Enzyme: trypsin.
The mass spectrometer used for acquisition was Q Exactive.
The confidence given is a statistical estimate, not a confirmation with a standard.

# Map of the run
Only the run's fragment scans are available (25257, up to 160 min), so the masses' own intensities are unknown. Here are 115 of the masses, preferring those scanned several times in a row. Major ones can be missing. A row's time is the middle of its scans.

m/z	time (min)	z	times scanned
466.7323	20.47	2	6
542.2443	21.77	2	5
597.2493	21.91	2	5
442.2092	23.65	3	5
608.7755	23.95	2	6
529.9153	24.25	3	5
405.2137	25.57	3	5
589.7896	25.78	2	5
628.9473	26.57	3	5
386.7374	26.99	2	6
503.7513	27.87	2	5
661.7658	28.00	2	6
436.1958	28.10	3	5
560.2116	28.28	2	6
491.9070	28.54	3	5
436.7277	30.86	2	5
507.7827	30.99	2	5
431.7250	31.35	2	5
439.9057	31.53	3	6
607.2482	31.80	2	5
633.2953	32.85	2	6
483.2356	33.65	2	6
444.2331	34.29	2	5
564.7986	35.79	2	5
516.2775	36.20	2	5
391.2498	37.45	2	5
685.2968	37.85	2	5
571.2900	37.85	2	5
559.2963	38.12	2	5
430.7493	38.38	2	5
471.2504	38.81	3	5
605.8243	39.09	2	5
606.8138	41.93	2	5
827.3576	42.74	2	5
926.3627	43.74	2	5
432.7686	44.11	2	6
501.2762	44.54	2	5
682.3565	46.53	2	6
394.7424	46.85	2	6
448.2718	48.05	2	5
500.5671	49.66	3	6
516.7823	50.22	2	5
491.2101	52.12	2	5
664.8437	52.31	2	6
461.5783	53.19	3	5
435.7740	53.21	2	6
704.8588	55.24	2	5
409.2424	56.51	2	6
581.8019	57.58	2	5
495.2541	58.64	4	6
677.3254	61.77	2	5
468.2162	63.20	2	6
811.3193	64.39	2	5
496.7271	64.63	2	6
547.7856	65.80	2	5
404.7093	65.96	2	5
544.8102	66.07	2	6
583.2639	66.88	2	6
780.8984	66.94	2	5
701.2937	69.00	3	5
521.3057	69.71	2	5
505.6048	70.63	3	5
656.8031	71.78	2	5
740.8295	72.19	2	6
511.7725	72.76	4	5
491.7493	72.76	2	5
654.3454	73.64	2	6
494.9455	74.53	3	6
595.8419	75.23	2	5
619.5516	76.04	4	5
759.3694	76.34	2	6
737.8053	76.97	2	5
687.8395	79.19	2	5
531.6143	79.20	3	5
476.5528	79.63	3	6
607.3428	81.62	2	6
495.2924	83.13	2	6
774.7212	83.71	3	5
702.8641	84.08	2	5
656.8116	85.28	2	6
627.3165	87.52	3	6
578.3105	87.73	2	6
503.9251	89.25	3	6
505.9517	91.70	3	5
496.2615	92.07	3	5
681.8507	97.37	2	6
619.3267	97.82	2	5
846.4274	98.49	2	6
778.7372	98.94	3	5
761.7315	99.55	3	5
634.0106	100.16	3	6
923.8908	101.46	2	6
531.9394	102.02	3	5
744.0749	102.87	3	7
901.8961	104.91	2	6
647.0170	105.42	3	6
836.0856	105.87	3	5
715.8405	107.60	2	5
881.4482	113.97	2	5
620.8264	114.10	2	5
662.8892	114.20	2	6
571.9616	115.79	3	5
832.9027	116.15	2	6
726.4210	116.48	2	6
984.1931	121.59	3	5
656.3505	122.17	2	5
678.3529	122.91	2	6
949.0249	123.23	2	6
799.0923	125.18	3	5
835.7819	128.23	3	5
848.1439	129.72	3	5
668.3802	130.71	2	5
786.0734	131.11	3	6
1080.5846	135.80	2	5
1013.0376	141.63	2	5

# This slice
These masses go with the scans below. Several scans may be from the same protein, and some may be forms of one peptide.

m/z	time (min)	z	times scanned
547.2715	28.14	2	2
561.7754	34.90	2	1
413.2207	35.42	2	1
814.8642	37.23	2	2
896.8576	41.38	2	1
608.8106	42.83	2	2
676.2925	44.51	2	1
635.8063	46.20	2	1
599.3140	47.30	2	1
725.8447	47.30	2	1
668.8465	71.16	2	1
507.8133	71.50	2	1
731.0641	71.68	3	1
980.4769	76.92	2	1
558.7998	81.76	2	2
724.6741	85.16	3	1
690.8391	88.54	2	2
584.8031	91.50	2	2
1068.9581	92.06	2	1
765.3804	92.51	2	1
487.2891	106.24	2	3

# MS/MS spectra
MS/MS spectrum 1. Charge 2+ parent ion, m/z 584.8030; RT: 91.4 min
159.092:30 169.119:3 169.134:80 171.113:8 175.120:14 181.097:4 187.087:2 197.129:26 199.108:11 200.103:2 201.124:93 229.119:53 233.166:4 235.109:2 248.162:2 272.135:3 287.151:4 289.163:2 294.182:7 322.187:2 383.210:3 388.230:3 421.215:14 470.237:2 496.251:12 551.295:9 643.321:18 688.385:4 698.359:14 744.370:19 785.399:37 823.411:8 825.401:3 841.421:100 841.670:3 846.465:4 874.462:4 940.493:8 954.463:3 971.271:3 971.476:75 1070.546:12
Sequence: DIVPTFSSFR
Certainty: 99%
Close rivals: -
From: Uncharacterized protein (THAPSDRAFT_24862, B8CCH2, Thalassiosira pseudonana)
Labelled peaks:
159.092 30 n/a
169.119 3 n/a
169.134 80 n/a
171.113 8 internal-PT-28
175.120 14 y1
181.097 4 internal-PT-18
187.087 2 n/a
197.129 26 n/a
199.108 11 internal-PT
200.103 2 n/a
201.124 93 a2
229.119 53 b2
233.166 4 n/a
235.109 2 internal-FS
248.162 2 n/a
272.135 3 n/a
287.151 4 n/a
289.163 2 n/a
294.182 7 n/a
322.187 2 y2
383.210 3 n/a
388.230 3 n/a
421.215 14 y7(2+)
470.237 2 n/a
496.251 12 y4
551.295 9 n/a
643.321 18 y5
688.385 4 n/a
698.359 14 n/a
744.370 19 y6
785.399 37 n/a
823.411 8 y7-18
825.401 3 n/a
841.421 100 y7
841.670 3 n/a
846.465 4 n/a
874.462 4 n/a
940.493 8 y8
954.463 3 n/a
971.271 3 n/a
971.476 75 n/a
1070.546 12 n/a
Apparently also in the isolation window: PVWSFYVNR, charge 2, m/z 584.30; its peaks: 197.13 (b2), 289.16 (y2), 383.21 (b3), 388.23 (y3), 470.24 (b4), 551.30 (y4), 698.36 (y5), 785.40 (y6), 971.48 (y7), 1070.55 (y8)

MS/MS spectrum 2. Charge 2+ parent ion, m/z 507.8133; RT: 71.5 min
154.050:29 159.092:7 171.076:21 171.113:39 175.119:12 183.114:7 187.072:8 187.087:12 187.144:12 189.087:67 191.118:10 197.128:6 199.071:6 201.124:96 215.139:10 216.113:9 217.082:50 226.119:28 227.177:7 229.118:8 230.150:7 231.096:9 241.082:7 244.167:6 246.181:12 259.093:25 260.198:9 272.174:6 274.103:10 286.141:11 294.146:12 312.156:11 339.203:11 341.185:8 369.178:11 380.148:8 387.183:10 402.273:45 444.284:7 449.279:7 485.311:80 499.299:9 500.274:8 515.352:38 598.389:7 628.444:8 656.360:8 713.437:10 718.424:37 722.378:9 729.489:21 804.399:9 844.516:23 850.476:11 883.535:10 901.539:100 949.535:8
Sequence: IGDTIIGVVK
Certainty: 99%
Close rivals: -
From: Large ribosomal subunit protein uL14c (rpl14, A0T0Y3, Thalassiosira pseudonana)
Labelled peaks:
154.050 29 n/a
159.092 7 n/a
171.076 21 n/a
171.113 39 b2
175.119 12 n/a
183.114 7 n/a
187.072 8 n/a
187.087 12 n/a
187.144 12 n/a
189.087 67 n/a
191.118 10 n/a
197.128 6 n/a
199.071 6 n/a
201.124 96 n/a
215.139 10 n/a
216.113 9 n/a
217.082 50 n/a
226.119 28 n/a
227.177 7 n/a
229.118 8 n/a
230.150 7 n/a
231.096 9 n/a
241.082 7 n/a
244.167 6 n/a
246.181 12 y2
259.093 25 n/a
260.198 9 n/a
272.174 6 n/a
274.103 10 internal-GDT
286.141 11 b3
294.146 12 n/a
312.156 11 n/a
339.203 11 n/a
341.185 8 n/a
369.178 11 b4-18
380.148 8 n/a
387.183 10 b4
402.273 45 y4
444.284 7 n/a
449.279 7 n/a
485.311 80 n/a
499.299 9 precursor-17(2+)
500.274 8 b5
515.352 38 y5
598.389 7 n/a
628.444 8 y6
656.360 8 n/a
713.437 10 n/a
718.424 37 n/a
722.378 9 n/a
729.489 21 y7
804.399 9 n/a
844.516 23 y8
850.476 11 n/a
883.535 10 y9-18
901.539 100 y9
949.535 8 n/a

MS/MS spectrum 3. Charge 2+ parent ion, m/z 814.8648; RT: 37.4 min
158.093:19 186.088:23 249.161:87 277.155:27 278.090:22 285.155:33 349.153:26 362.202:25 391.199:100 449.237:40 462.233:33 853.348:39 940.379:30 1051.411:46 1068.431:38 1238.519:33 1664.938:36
Sequence: LYNAVQSC(+57.02)EDSSQK
Certainty: 99%
Close rivals: -
From: Uncharacterized protein (THAPSDRAFT_24862, B8CCH2, Thalassiosira pseudonana)
Labelled peaks:
158.093 19 internal-NA-28
186.088 23 internal-NA
249.161 87 a2
277.155 27 b2
278.090 22 n/a
285.155 33 internal-NAV
349.153 26 internal-YNA
362.202 25 y3
391.199 100 b3
449.237 40 y4
462.233 33 b4
853.348 39 y7
940.379 30 y8
1051.411 46 y9-17
1068.431 38 y9
1238.519 33 y11
1664.938 36 n/a

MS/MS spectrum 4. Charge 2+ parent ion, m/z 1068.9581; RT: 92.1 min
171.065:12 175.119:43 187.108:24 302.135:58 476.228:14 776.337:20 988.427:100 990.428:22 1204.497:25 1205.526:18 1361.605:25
Sequence: SVDVC(+57.02)NTGVTDPDNWWDR selected as M+1
Certainty: 90%
Close rivals: -
From: Uncharacterized protein (THAPSDRAFT_24862, B8CCH2, Thalassiosira pseudonana)
Labelled peaks:
171.065 12 n/a
175.119 43 y1
187.108 24 b2
302.135 58 b3
476.228 14 y3
776.337 20 n/a
988.427 100 y7
990.428 22 n/a
1204.497 25 y9
1205.526 18 n/a
1361.605 25 n/a

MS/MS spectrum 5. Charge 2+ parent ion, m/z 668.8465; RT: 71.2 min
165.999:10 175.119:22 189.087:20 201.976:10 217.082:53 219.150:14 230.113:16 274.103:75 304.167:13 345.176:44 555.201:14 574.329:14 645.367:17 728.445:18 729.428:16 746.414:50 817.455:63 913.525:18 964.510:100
Sequence: SEGVFATASALQR
Certainty: 99%
Close rivals: -
From: Uncharacterized protein (THAPSDRAFT_24862, B8CCH2, Thalassiosira pseudonana)
Labelled peaks:
165.999 10 n/a
175.119 22 y1
189.087 20 a2
201.976 10 n/a
217.082 53 b2
219.150 14 n/a
230.113 16 internal-ASA
274.103 75 b3
304.167 13 internal-GVF
345.176 44 n/a
555.201 14 n/a
574.329 14 y5
645.367 17 y6
728.445 18 n/a
729.428 16 n/a
746.414 50 y7
817.455 63 y8
913.525 18 n/a
964.510 100 y9

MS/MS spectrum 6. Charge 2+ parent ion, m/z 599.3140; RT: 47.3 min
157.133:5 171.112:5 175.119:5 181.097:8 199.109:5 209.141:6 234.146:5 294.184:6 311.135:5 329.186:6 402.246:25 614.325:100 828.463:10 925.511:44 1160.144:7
Sequence: ASNPTIPDVQR
Certainty: 99%
Close rivals: -
From: NADH:ubiquinone reductase (non-electrogenic) (THAPSDRAFT_36673, B8LBP7, Thalassiosira pseudonana)
Labelled peaks:
157.133 5 n/a
171.112 5 internal-PT-28
175.119 5 y1
181.097 8 internal-PT-18
199.109 5 internal-PT
209.141 6 n/a
234.146 5 n/a
294.184 6 n/a
311.135 5 n/a
329.186 6 n/a
402.246 25 y3
614.325 100 y5
828.463 10 y7
925.511 44 y8
1160.144 7 n/a

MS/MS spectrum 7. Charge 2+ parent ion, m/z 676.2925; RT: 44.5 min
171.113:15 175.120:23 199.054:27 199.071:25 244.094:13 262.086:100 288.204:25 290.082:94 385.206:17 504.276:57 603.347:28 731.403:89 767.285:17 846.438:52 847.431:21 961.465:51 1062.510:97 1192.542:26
Sequence: C(+57.02)ETDDGAVSELR
Certainty: 99%
Close rivals: -
From: Uncharacterized protein (THAPSDRAFT_24862, B8CCH2, Thalassiosira pseudonana)
Labelled peaks:
171.113 15 internal-AV
175.120 23 y1
199.054 27 n/a
199.071 25 n/a
244.094 13 internal-DGA
262.086 100 a2
288.204 25 y2
290.082 94 b2
385.206 17 n/a
504.276 57 y4
603.347 28 y5
731.403 89 y7
767.285 17 n/a
846.438 52 y8
847.431 21 n/a
961.465 51 y9
1062.510 97 y10
1192.542 26 n/a

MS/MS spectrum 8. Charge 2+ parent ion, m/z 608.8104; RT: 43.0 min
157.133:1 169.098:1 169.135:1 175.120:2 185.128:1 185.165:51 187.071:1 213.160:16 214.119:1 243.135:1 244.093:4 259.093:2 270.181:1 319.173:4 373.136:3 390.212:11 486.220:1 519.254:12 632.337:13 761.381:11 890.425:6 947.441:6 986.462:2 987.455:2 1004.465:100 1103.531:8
Sequence: IVGGEEIEAGSR
Certainty: 99%
Close rivals: -
From: Peptidase S1 domain-containing protein (THAPSDRAFT_9434, B8CBB4, Thalassiosira pseudonana)
Labelled peaks:
157.133 1 n/a
169.098 1 n/a
169.135 1 n/a
175.120 2 y1
185.128 1 n/a
185.165 51 a2
187.071 1 internal-GE
213.160 16 b2
214.119 1 internal-VGG
243.135 1 internal-EI
244.093 4 internal-GGE
259.093 2 internal-EE
270.181 1 b3
319.173 4 y3
373.136 3 internal-GGEE
390.212 11 y4
486.220 1 n/a
519.254 12 y5
632.337 13 y6
761.381 11 y7
890.425 6 y8
947.441 6 y9
986.462 2 y10-18
987.455 2 n/a
1004.465 100 y10
1103.531 8 y11

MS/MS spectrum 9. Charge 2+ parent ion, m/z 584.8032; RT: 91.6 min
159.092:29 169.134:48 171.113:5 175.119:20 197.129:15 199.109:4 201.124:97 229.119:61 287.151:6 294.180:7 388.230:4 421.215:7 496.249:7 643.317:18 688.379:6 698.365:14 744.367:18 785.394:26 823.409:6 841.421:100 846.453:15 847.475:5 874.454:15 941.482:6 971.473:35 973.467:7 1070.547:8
Same precursor as scan 1 and at about the same time. The peaks in common include scan 1's b2, y1, y4, y5, y6, y7 and y7(2+).
Sequence: DIVPTFSSFR
Certainty: 99%
Close rivals: -
From: Uncharacterized protein (THAPSDRAFT_24862, B8CCH2, Thalassiosira pseudonana)
Labelled peaks:
159.092 29 n/a
169.134 48 internal-VP-28
171.113 5 internal-PT-28
175.119 20 y1
197.129 15 internal-VP
199.109 4 internal-PT
201.124 97 a2
229.119 61 b2
287.151 6 n/a
294.180 7 n/a
388.230 4 n/a
421.215 7 y7(2+)
496.249 7 y4
643.317 18 y5
688.379 6 n/a
698.365 14 n/a
744.367 18 y6
785.394 26 n/a
823.409 6 y7-18
841.421 100 y7
846.453 15 n/a
847.475 5 n/a
874.454 15 n/a
941.482 6 n/a
971.473 35 n/a
973.467 7 n/a
1070.547 8 n/a

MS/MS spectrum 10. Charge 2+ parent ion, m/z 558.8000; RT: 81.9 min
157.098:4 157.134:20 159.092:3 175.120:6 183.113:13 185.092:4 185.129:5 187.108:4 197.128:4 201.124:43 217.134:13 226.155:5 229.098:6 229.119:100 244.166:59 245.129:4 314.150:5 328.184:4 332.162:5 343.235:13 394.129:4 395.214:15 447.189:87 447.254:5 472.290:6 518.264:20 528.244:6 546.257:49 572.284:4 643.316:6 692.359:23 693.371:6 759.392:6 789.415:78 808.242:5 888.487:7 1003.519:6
Sequence: IDVPSFDVPK
Certainty: 99%
Close rivals: -
From: Uncharacterized protein (THAPSDRAFT_262032, B8C0Z7, Thalassiosira pseudonana)
Labelled peaks:
157.098 4 internal-PS-28
157.134 20 n/a
159.092 3 n/a
175.120 6 n/a
183.113 13 n/a
185.092 4 internal-PS
185.129 5 n/a
187.108 4 n/a
197.128 4 internal-VP
201.124 43 a2
217.134 13 n/a
226.155 5 y2-18
229.098 6 n/a
229.119 100 b2
244.166 59 y2
245.129 4 n/a
314.150 5 internal-PSF-18
328.184 4 b3
332.162 5 internal-PSF
343.235 13 y3
394.129 4 n/a
395.214 15 y7(2+)
447.189 87 internal-PSFD
447.254 5 n/a
472.290 6 n/a
518.264 20 n/a
528.244 6 n/a
546.257 49 internal-PSFDV
572.284 4 n/a
643.316 6 n/a
692.359 23 y6
693.371 6 n/a
759.392 6 n/a
789.415 78 y7
808.242 5 n/a
888.487 7 y8
1003.519 6 y9

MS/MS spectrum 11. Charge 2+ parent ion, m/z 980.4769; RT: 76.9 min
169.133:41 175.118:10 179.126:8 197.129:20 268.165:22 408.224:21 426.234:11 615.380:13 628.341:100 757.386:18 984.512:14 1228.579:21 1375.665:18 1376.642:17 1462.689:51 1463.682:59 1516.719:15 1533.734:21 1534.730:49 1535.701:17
Sequence: ASAPVASFDENLEPQEVR selected as M+1
Certainty: 90%
Close rivals: -
From: Uncharacterized protein (THAPSDRAFT_262032, B8C0Z7, Thalassiosira pseudonana)
Labelled peaks:
169.133 41 internal-PV-28
175.118 10 y1
179.126 8 n/a
197.129 20 internal-PV
268.165 22 internal-APV
408.224 21 b5-18
426.234 11 b5
615.380 13 n/a
628.341 100 y5
757.386 18 y6
984.512 14 y8
1228.579 21 y10
1375.665 18 y11
1376.642 17 n/a
1462.689 51 y12
1463.682 59 y12+i
1516.719 15 y13-17
1533.734 21 y13
1534.730 49 y13+i
1535.701 17 n/a

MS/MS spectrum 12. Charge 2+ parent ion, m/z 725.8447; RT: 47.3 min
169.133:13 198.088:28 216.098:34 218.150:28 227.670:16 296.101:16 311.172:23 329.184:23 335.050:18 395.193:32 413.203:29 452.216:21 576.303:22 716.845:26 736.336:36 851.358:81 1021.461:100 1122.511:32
Sequence: QSLTGLDC(+57.02)GTAEAK
Certainty: 99%
Close rivals: -
From: Uncharacterized protein (THAPSDRAFT_24862, B8CCH2, Thalassiosira pseudonana)
Labelled peaks:
169.133 13 n/a
198.088 28 b2-18
216.098 34 b2
218.150 28 y2
227.670 16 n/a
296.101 16 n/a
311.172 23 b3-18
329.184 23 b3
335.050 18 n/a
395.193 32 n/a
413.203 29 b4-17
452.216 21 n/a
576.303 22 y6
716.845 26 precursor-18(2+)
736.336 36 y7
851.358 81 y8
1021.461 100 y10
1122.511 32 y11

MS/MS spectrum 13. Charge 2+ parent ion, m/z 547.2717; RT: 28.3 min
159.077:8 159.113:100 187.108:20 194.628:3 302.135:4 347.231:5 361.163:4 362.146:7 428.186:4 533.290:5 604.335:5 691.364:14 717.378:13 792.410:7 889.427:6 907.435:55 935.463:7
Sequence: SVDTSAADTVK
Certainty: 99%
Close rivals: -
From: Uncharacterized protein (THAPSDRAFT_24862, B8CCH2, Thalassiosira pseudonana)
Labelled peaks:
159.077 8 internal-SA
159.113 100 a2
187.108 20 b2
194.628 3 n/a
302.135 4 b3
347.231 5 y3
361.163 4 n/a
362.146 7 n/a
428.186 4 n/a
533.290 5 y5
604.335 5 y6
691.364 14 y7
717.378 13 n/a
792.410 7 y8
889.427 6 y9-18
907.435 55 y9
935.463 7 n/a

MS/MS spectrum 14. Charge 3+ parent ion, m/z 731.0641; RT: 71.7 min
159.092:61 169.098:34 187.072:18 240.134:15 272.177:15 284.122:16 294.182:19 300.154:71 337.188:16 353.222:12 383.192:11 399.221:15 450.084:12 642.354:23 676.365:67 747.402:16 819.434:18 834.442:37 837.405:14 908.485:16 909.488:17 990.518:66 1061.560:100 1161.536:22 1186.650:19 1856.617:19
Sequence: VDKPAPAASAPPAAISAPAVDFK
Certainty: 90%
Close rivals: -
From: Uncharacterized protein (THAPSDRAFT_262032, B8C0Z7, Thalassiosira pseudonana)
Labelled peaks:
159.092 61 n/a
169.098 34 n/a
187.072 18 n/a
240.134 15 internal-APA
272.177 15 n/a
284.122 16 n/a
294.182 19 y2
300.154 71 n/a
337.188 16 internal-PAPA
353.222 12 n/a
383.192 11 internal-PAVD
399.221 15 n/a
450.084 12 n/a
642.354 23 y13(2+)
676.365 67 y6
747.402 16 y7
819.434 18 b9-18
834.442 37 y8
837.405 14 n/a
908.485 16 b10
909.488 17 b10+i
990.518 66 n/a
1061.560 100 n/a
1161.536 22 n/a
1186.650 19 y12
1856.617 19 n/a

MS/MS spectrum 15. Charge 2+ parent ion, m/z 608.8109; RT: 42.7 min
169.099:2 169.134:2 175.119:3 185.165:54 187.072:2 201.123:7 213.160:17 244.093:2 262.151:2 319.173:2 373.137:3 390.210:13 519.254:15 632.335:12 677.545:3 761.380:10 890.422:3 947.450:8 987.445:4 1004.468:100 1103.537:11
The same precursor as scan 8 and at about the same time. The peaks in common include scan 8's y4, y5, y6, y7, y8, y9, y10 and y11.
Sequence: IVGGEEIEAGSR
Certainty: 99%
Close rivals: -
From: Peptidase S1 domain-containing protein (THAPSDRAFT_9434, B8CBB4, Thalassiosira pseudonana)
Labelled peaks:
169.099 2 n/a
169.134 2 n/a
175.119 3 y1
185.165 54 a2
187.072 2 internal-GE
201.123 7 n/a
213.160 17 b2
244.093 2 internal-GGE
262.151 2 y2
319.173 2 y3
373.137 3 internal-GGEE
390.210 13 y4
519.254 15 y5
632.335 12 y6
677.545 3 n/a
761.380 10 y7
890.422 3 y8
947.450 8 y9
987.445 4 y10-17
1004.468 100 y10
1103.537 11 y11

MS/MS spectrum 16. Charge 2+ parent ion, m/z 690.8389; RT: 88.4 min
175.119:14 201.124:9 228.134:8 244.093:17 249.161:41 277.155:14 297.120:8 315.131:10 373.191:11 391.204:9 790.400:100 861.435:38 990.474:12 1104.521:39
Sequence: YLNEAPFQWGR
Certainty: 99%
Close rivals: -
From: Transmembrane protein (THAPSDRAFT_2919, B8BVQ5, Thalassiosira pseudonana)
Labelled peaks:
175.119 14 y1
201.124 9 n/a
228.134 8 internal-LN
244.093 17 internal-NE
249.161 41 a2
277.155 14 b2
297.120 8 internal-NEA-18
315.131 10 internal-NEA
373.191 11 b3-18
391.204 9 n/a
790.400 100 y6
861.435 38 y7
990.474 12 y8
1104.521 39 y9

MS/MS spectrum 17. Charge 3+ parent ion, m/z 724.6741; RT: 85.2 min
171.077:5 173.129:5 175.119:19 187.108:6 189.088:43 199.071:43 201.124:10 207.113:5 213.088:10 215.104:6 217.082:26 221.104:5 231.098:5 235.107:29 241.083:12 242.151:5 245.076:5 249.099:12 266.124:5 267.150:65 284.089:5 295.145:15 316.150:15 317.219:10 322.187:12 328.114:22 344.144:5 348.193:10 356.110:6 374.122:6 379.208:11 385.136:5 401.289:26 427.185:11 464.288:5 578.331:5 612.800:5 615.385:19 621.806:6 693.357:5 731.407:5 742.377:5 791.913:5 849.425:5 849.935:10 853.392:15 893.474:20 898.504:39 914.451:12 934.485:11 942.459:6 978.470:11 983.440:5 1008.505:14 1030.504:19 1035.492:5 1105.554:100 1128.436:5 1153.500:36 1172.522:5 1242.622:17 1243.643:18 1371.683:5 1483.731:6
Sequence: DTEEDVIQHPDYDVDLIR
Certainty: 99%
Close rivals: -
From: Peptidase S1 domain-containing protein (THAPSDRAFT_9434, B8CBB4, Thalassiosira pseudonana)
Labelled peaks:
171.077 5 n/a
173.129 5 n/a
175.119 19 y1
187.108 6 internal-DV-28
189.088 43 a2
199.071 43 b2-18
201.124 10 n/a
207.113 5 n/a
213.088 10 internal-PD
215.104 6 internal-DV
217.082 26 b2
221.104 5 n/a
231.098 5 internal-TE
235.107 29 n/a
241.083 12 n/a
242.151 5 internal-IQ
245.076 5 internal-ED
249.099 12 n/a
266.124 5 internal-QH
267.150 65 n/a
284.089 5 n/a
295.145 15 n/a
316.150 15 n/a
317.219 10 n/a
322.187 12 n/a
328.114 22 b3-18
344.144 5 internal-EDV
348.193 10 n/a
356.110 6 internal-EED-18
374.122 6 internal-EED
379.208 11 internal-IQH
385.136 5 n/a
401.289 26 y3
427.185 11 n/a
464.288 5 n/a
578.331 5 n/a
612.800 5 y10-18(2+)
615.385 19 y5
621.806 6 y10(2+)
693.357 5 n/a
731.407 5 n/a
742.377 5 y12(2+)
791.913 5 y13(2+)
849.425 5 y14(2+)
849.935 10 n/a
853.392 15 n/a
893.474 20 y7
898.504 39 n/a
914.451 12 n/a
934.485 11 n/a
942.459 6 n/a
978.470 11 y16(2+)
983.440 5 n/a
1008.505 14 y8
1030.504 19 n/a
1035.492 5 n/a
1105.554 100 y9
1128.436 5 n/a
1153.500 36 n/a
1172.522 5 n/a
1242.622 17 y10
1243.643 18 n/a
1371.683 5 n/a
1483.731 6 y12
Apparently also in the isolation window: FFGNEC(+57.02)DNFGLK, charge 2, m/z 724.32; its peaks: 295.15 (b2), 317.22 (y3), 464.29 (y4), 578.33 (y5), 693.36 (y6), 853.39 (y7), 1153.50 (y10)

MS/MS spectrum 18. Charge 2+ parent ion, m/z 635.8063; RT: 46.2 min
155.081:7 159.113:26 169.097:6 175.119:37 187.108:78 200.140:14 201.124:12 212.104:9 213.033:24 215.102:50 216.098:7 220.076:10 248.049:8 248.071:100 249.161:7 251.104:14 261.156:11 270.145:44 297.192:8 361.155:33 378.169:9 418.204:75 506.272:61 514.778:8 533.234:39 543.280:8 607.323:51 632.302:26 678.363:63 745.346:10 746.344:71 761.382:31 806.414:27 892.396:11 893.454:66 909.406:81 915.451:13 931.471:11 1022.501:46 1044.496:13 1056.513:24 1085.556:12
Sequence: DVYSQATPAYR
Certainty: 99%
Close rivals: -
From: Uncharacterized protein (THAPSDRAFT_24862, B8CCH2, Thalassiosira pseudonana)
Labelled peaks:
155.081 7 n/a
159.113 26 n/a
169.097 6 n/a
175.119 37 y1
187.108 78 a2
200.140 14 n/a
201.124 12 n/a
212.104 9 n/a
213.033 24 n/a
215.102 50 b2
216.098 7 n/a
220.076 10 n/a
248.049 8 n/a
248.071 100 n/a
249.161 7 n/a
251.104 14 n/a
261.156 11 n/a
270.145 44 internal-ATP
297.192 8 n/a
361.155 33 n/a
378.169 9 b3
418.204 75 n/a
506.272 61 y4
514.778 8 n/a
533.234 39 n/a
543.280 8 n/a
607.323 51 y5
632.302 26 n/a
678.363 63 y6
745.346 10 n/a
746.344 71 n/a
761.382 31 n/a
806.414 27 y7
892.396 11 n/a
893.454 66 y8
909.406 81 n/a
915.451 13 n/a
931.471 11 n/a
1022.501 46 n/a
1044.496 13 n/a
1056.513 24 y9
1085.556 12 n/a

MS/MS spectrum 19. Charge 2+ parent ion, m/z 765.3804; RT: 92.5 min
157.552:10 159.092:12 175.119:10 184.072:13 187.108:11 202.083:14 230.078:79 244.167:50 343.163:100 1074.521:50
Sequence: NDLIDNDMIEIPK
Certainty: 85%
Close rivals: -
From: Uncharacterized protein (THAPSDRAFT_24862, B8CCH2, Thalassiosira pseudonana)
Labelled peaks:
157.552 10 n/a
159.092 12 n/a
175.119 10 n/a
184.072 13 n/a
187.108 11 n/a
202.083 14 a2
230.078 79 b2
244.167 50 y2
343.163 100 b3
1074.521 50 y9

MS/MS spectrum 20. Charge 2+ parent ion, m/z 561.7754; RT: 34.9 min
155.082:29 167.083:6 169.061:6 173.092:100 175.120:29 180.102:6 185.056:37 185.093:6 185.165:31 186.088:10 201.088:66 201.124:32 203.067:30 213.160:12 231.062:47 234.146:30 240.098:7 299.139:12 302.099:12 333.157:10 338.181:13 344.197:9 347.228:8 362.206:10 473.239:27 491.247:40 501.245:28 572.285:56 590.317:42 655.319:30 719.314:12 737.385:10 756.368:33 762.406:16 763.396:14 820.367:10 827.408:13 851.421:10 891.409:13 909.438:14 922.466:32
Sequence: AEANFVEQSK
Certainty: 99%
Close rivals: -
From: Uncharacterized protein (THAPSDRAFT_24862, B8CCH2, Thalassiosira pseudonana)
Labelled peaks:
155.082 29 n/a
167.083 6 n/a
169.061 6 n/a
173.092 100 a2
175.120 29 n/a
180.102 6 n/a
185.056 37 n/a
185.093 6 n/a
185.165 31 n/a
186.088 10 n/a
201.088 66 b2
201.124 32 n/a
203.067 30 n/a
213.160 12 n/a
231.062 47 n/a
234.146 30 y2
240.098 7 n/a
299.139 12 n/a
302.099 12 n/a
333.157 10 internal-ANF
338.181 13 n/a
344.197 9 y3-18
347.228 8 n/a
362.206 10 y3
473.239 27 y4-18
491.247 40 y4
501.245 28 n/a
572.285 56 n/a
590.317 42 y5
655.319 30 n/a
719.314 12 n/a
737.385 10 y6
756.368 33 n/a
762.406 16 n/a
763.396 14 n/a
820.367 10 n/a
827.408 13 n/a
851.421 10 y7
891.409 13 n/a
909.438 14 n/a
922.466 32 y8
Apparently also in the isolation window: DDATM(+15.99)AYYR, charge 2, m/z 561.23; its peaks: 175.12 (y1), 231.06 (b2), 302.10 (b3), 338.18 (y2), 501.25 (y3), 572.29 (y4), 820.37 (y6), 891.41 (y7)

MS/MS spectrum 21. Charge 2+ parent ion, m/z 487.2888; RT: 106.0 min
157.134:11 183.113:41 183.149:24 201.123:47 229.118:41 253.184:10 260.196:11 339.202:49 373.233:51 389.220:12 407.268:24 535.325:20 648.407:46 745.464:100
Sequence: LDPLQFLK
Certainty: 95%
Close rivals: -
From: a variant or close relative of Fucoxanthin chlorophyll a/c light-harvesting protein (Lhcr11, B8BU33, Thalassiosira pseudonana)
Labelled peaks:
157.134 11 n/a
183.113 41 n/a
183.149 24 n/a
201.123 47 a2
229.118 41 b2
253.184 10 n/a
260.196 11 y2
339.202 49 internal-PLQ
373.233 51 y6(2+)
389.220 12 internal-LQF
407.268 24 y3
535.325 20 y4
648.407 46 y5
745.464 100 y6

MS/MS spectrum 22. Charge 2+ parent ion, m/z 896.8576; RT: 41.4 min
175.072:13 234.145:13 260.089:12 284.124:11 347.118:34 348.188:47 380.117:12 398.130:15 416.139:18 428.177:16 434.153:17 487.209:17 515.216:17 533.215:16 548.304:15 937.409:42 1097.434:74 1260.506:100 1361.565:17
Sequence: SSGDSVYC(+57.02)DC(+57.02)NSLNSK
Certainty: 99%
Close rivals: -
From: EGF-like domain-containing protein (THAPS_11019, B5YM62, Thalassiosira pseudonana)
Labelled peaks:
175.072 13 b2
234.145 13 y2
260.089 12 internal-SGD
284.124 11 n/a
347.118 34 b4
348.188 47 y3
380.117 12 n/a
398.130 15 n/a
416.139 18 b5-18
428.177 16 n/a
434.153 17 b5
487.209 17 n/a
515.216 17 b6-18
533.215 16 b6
548.304 15 y5
937.409 42 y8
1097.434 74 y9
1260.506 100 y10
1361.565 17 n/a

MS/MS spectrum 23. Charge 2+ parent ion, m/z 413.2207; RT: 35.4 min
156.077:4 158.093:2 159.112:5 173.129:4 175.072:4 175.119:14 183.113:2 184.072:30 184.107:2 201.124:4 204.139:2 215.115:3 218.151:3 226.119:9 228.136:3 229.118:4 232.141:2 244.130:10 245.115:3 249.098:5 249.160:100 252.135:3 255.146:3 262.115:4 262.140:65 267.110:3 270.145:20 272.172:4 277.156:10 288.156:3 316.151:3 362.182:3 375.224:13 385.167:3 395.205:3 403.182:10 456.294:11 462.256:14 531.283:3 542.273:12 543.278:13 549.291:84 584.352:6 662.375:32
Sequence: YLSSIDK
Certainty: 99%
Close rivals: -
From: Fucoxanthin chlorophyll a/c light-harvesting protein (Lhcr11, B8BU33, Thalassiosira pseudonana)
Labelled peaks:
156.077 4 n/a
158.093 2 n/a
159.112 5 n/a
173.129 4 internal-LS-28
175.072 4 internal-SS
175.119 14 n/a
183.113 2 internal-LS-18
184.072 30 n/a
184.107 2 n/a
201.124 4 internal-LS
204.139 2 n/a
215.115 3 n/a
218.151 3 n/a
226.119 9 n/a
228.136 3 n/a
229.118 4 internal-ID
232.141 2 n/a
244.130 10 y2-18
245.115 3 y2-17
249.098 5 n/a
249.160 100 a2
252.135 3 n/a
255.146 3 n/a
262.115 4 n/a
262.140 65 y2
267.110 3 n/a
270.145 20 internal-LSS-18
272.172 4 n/a
277.156 10 b2
288.156 3 internal-LSS
316.151 3 internal-SID
362.182 3 n/a
375.224 13 y3
385.167 3 n/a
395.205 3 n/a
403.182 10 internal-SSID
456.294 11 n/a
462.256 14 y4
531.283 3 y5-18
542.273 12 n/a
543.278 13 n/a
549.291 84 y5
584.352 6 n/a
662.375 32 y6

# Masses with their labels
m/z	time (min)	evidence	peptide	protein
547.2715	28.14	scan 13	SVDTSAADTVK	Uncharacterized protein (B8CCH2)
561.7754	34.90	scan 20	AEANFVEQSK	Uncharacterized protein (B8CCH2)
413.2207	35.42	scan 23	YLSSIDK	Lhcr11
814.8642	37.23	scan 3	LYNAVQSC(+57.02)EDSSQK	Uncharacterized protein (B8CCH2)
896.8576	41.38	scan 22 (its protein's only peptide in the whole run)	SSGDSVYC(+57.02)DC(+57.02)NSLNSK	EGF-like domain-containing protein (B5YM62) (rests on one peptide)
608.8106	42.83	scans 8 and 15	IVGGEEIEAGSR	Peptidase S1 domain-containing protein (B8CBB4)
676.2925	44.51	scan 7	C(+57.02)ETDDGAVSELR	Uncharacterized protein (B8CCH2)
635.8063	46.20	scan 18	DVYSQATPAYR	Uncharacterized protein (B8CCH2)
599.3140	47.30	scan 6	ASNPTIPDVQR	NADH:ubiquinone reductase (non-electrogenic) (B8LBP7)
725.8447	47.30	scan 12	QSLTGLDC(+57.02)GTAEAK	Uncharacterized protein (B8CCH2)
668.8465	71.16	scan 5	SEGVFATASALQR	Uncharacterized protein (B8CCH2)
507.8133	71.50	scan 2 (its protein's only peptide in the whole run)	IGDTIIGVVK	rpl14 (rests on one peptide)
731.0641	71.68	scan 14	VDKPAPAASAPPAAISAPAVDFK	Uncharacterized protein (B8C0Z7)
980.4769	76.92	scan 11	ASAPVASFDENLEPQEVR selected as M+1	Uncharacterized protein (B8C0Z7)
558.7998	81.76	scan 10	IDVPSFDVPK	Uncharacterized protein (B8C0Z7)
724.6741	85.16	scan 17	DTEEDVIQHPDYDVDLIR	Peptidase S1 domain-containing protein (B8CBB4)
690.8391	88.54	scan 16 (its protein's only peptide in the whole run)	YLNEAPFQWGR	Transmembrane protein (B8BVQ5) (rests on one peptide)
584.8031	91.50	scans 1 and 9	DIVPTFSSFR	Uncharacterized protein (B8CCH2)
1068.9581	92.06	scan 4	SVDVC(+57.02)NTGVTDPDNWWDR selected as M+1	Uncharacterized protein (B8CCH2)
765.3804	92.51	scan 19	NDLIDNDMIEIPK	Uncharacterized protein (B8CCH2)
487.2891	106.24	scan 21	LDPLQFLK	a variant or close relative of Lhcr11

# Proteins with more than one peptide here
- Scans 1, 3, 4, 5, 7, 9, 12, 13, 18, 19 and 20: 10 peptides of Uncharacterized protein (THAPSDRAFT_24862, B8CCH2, Thalassiosira pseudonana). These scans cover residues 428-440, 464-481, 540-553, 1300-1310, 1579-1588, 2301-2312, 3067-3079, 3196-3205, 3227-3237 and 3258-3271 of its 3494 residues.
- Scans 8, 15 and 17: 2 peptides of Peptidase S1 domain-containing protein (THAPSDRAFT_9434, B8CBB4, Thalassiosira pseudonana). These scans cover residues 53-64 and 137-154 of its 382 residues.
- Scans 10, 11 and 14: 3 peptides of Uncharacterized protein (THAPSDRAFT_262032, B8C0Z7, Thalassiosira pseudonana). These scans cover residues 253-275, 312-321 and 333-350 of its 413 residues.
- Scans 21 and 23: 2 peptides of Fucoxanthin chlorophyll a/c light-harvesting protein (Lhcr11, B8BU33, Thalassiosira pseudonana) or of its close relatives.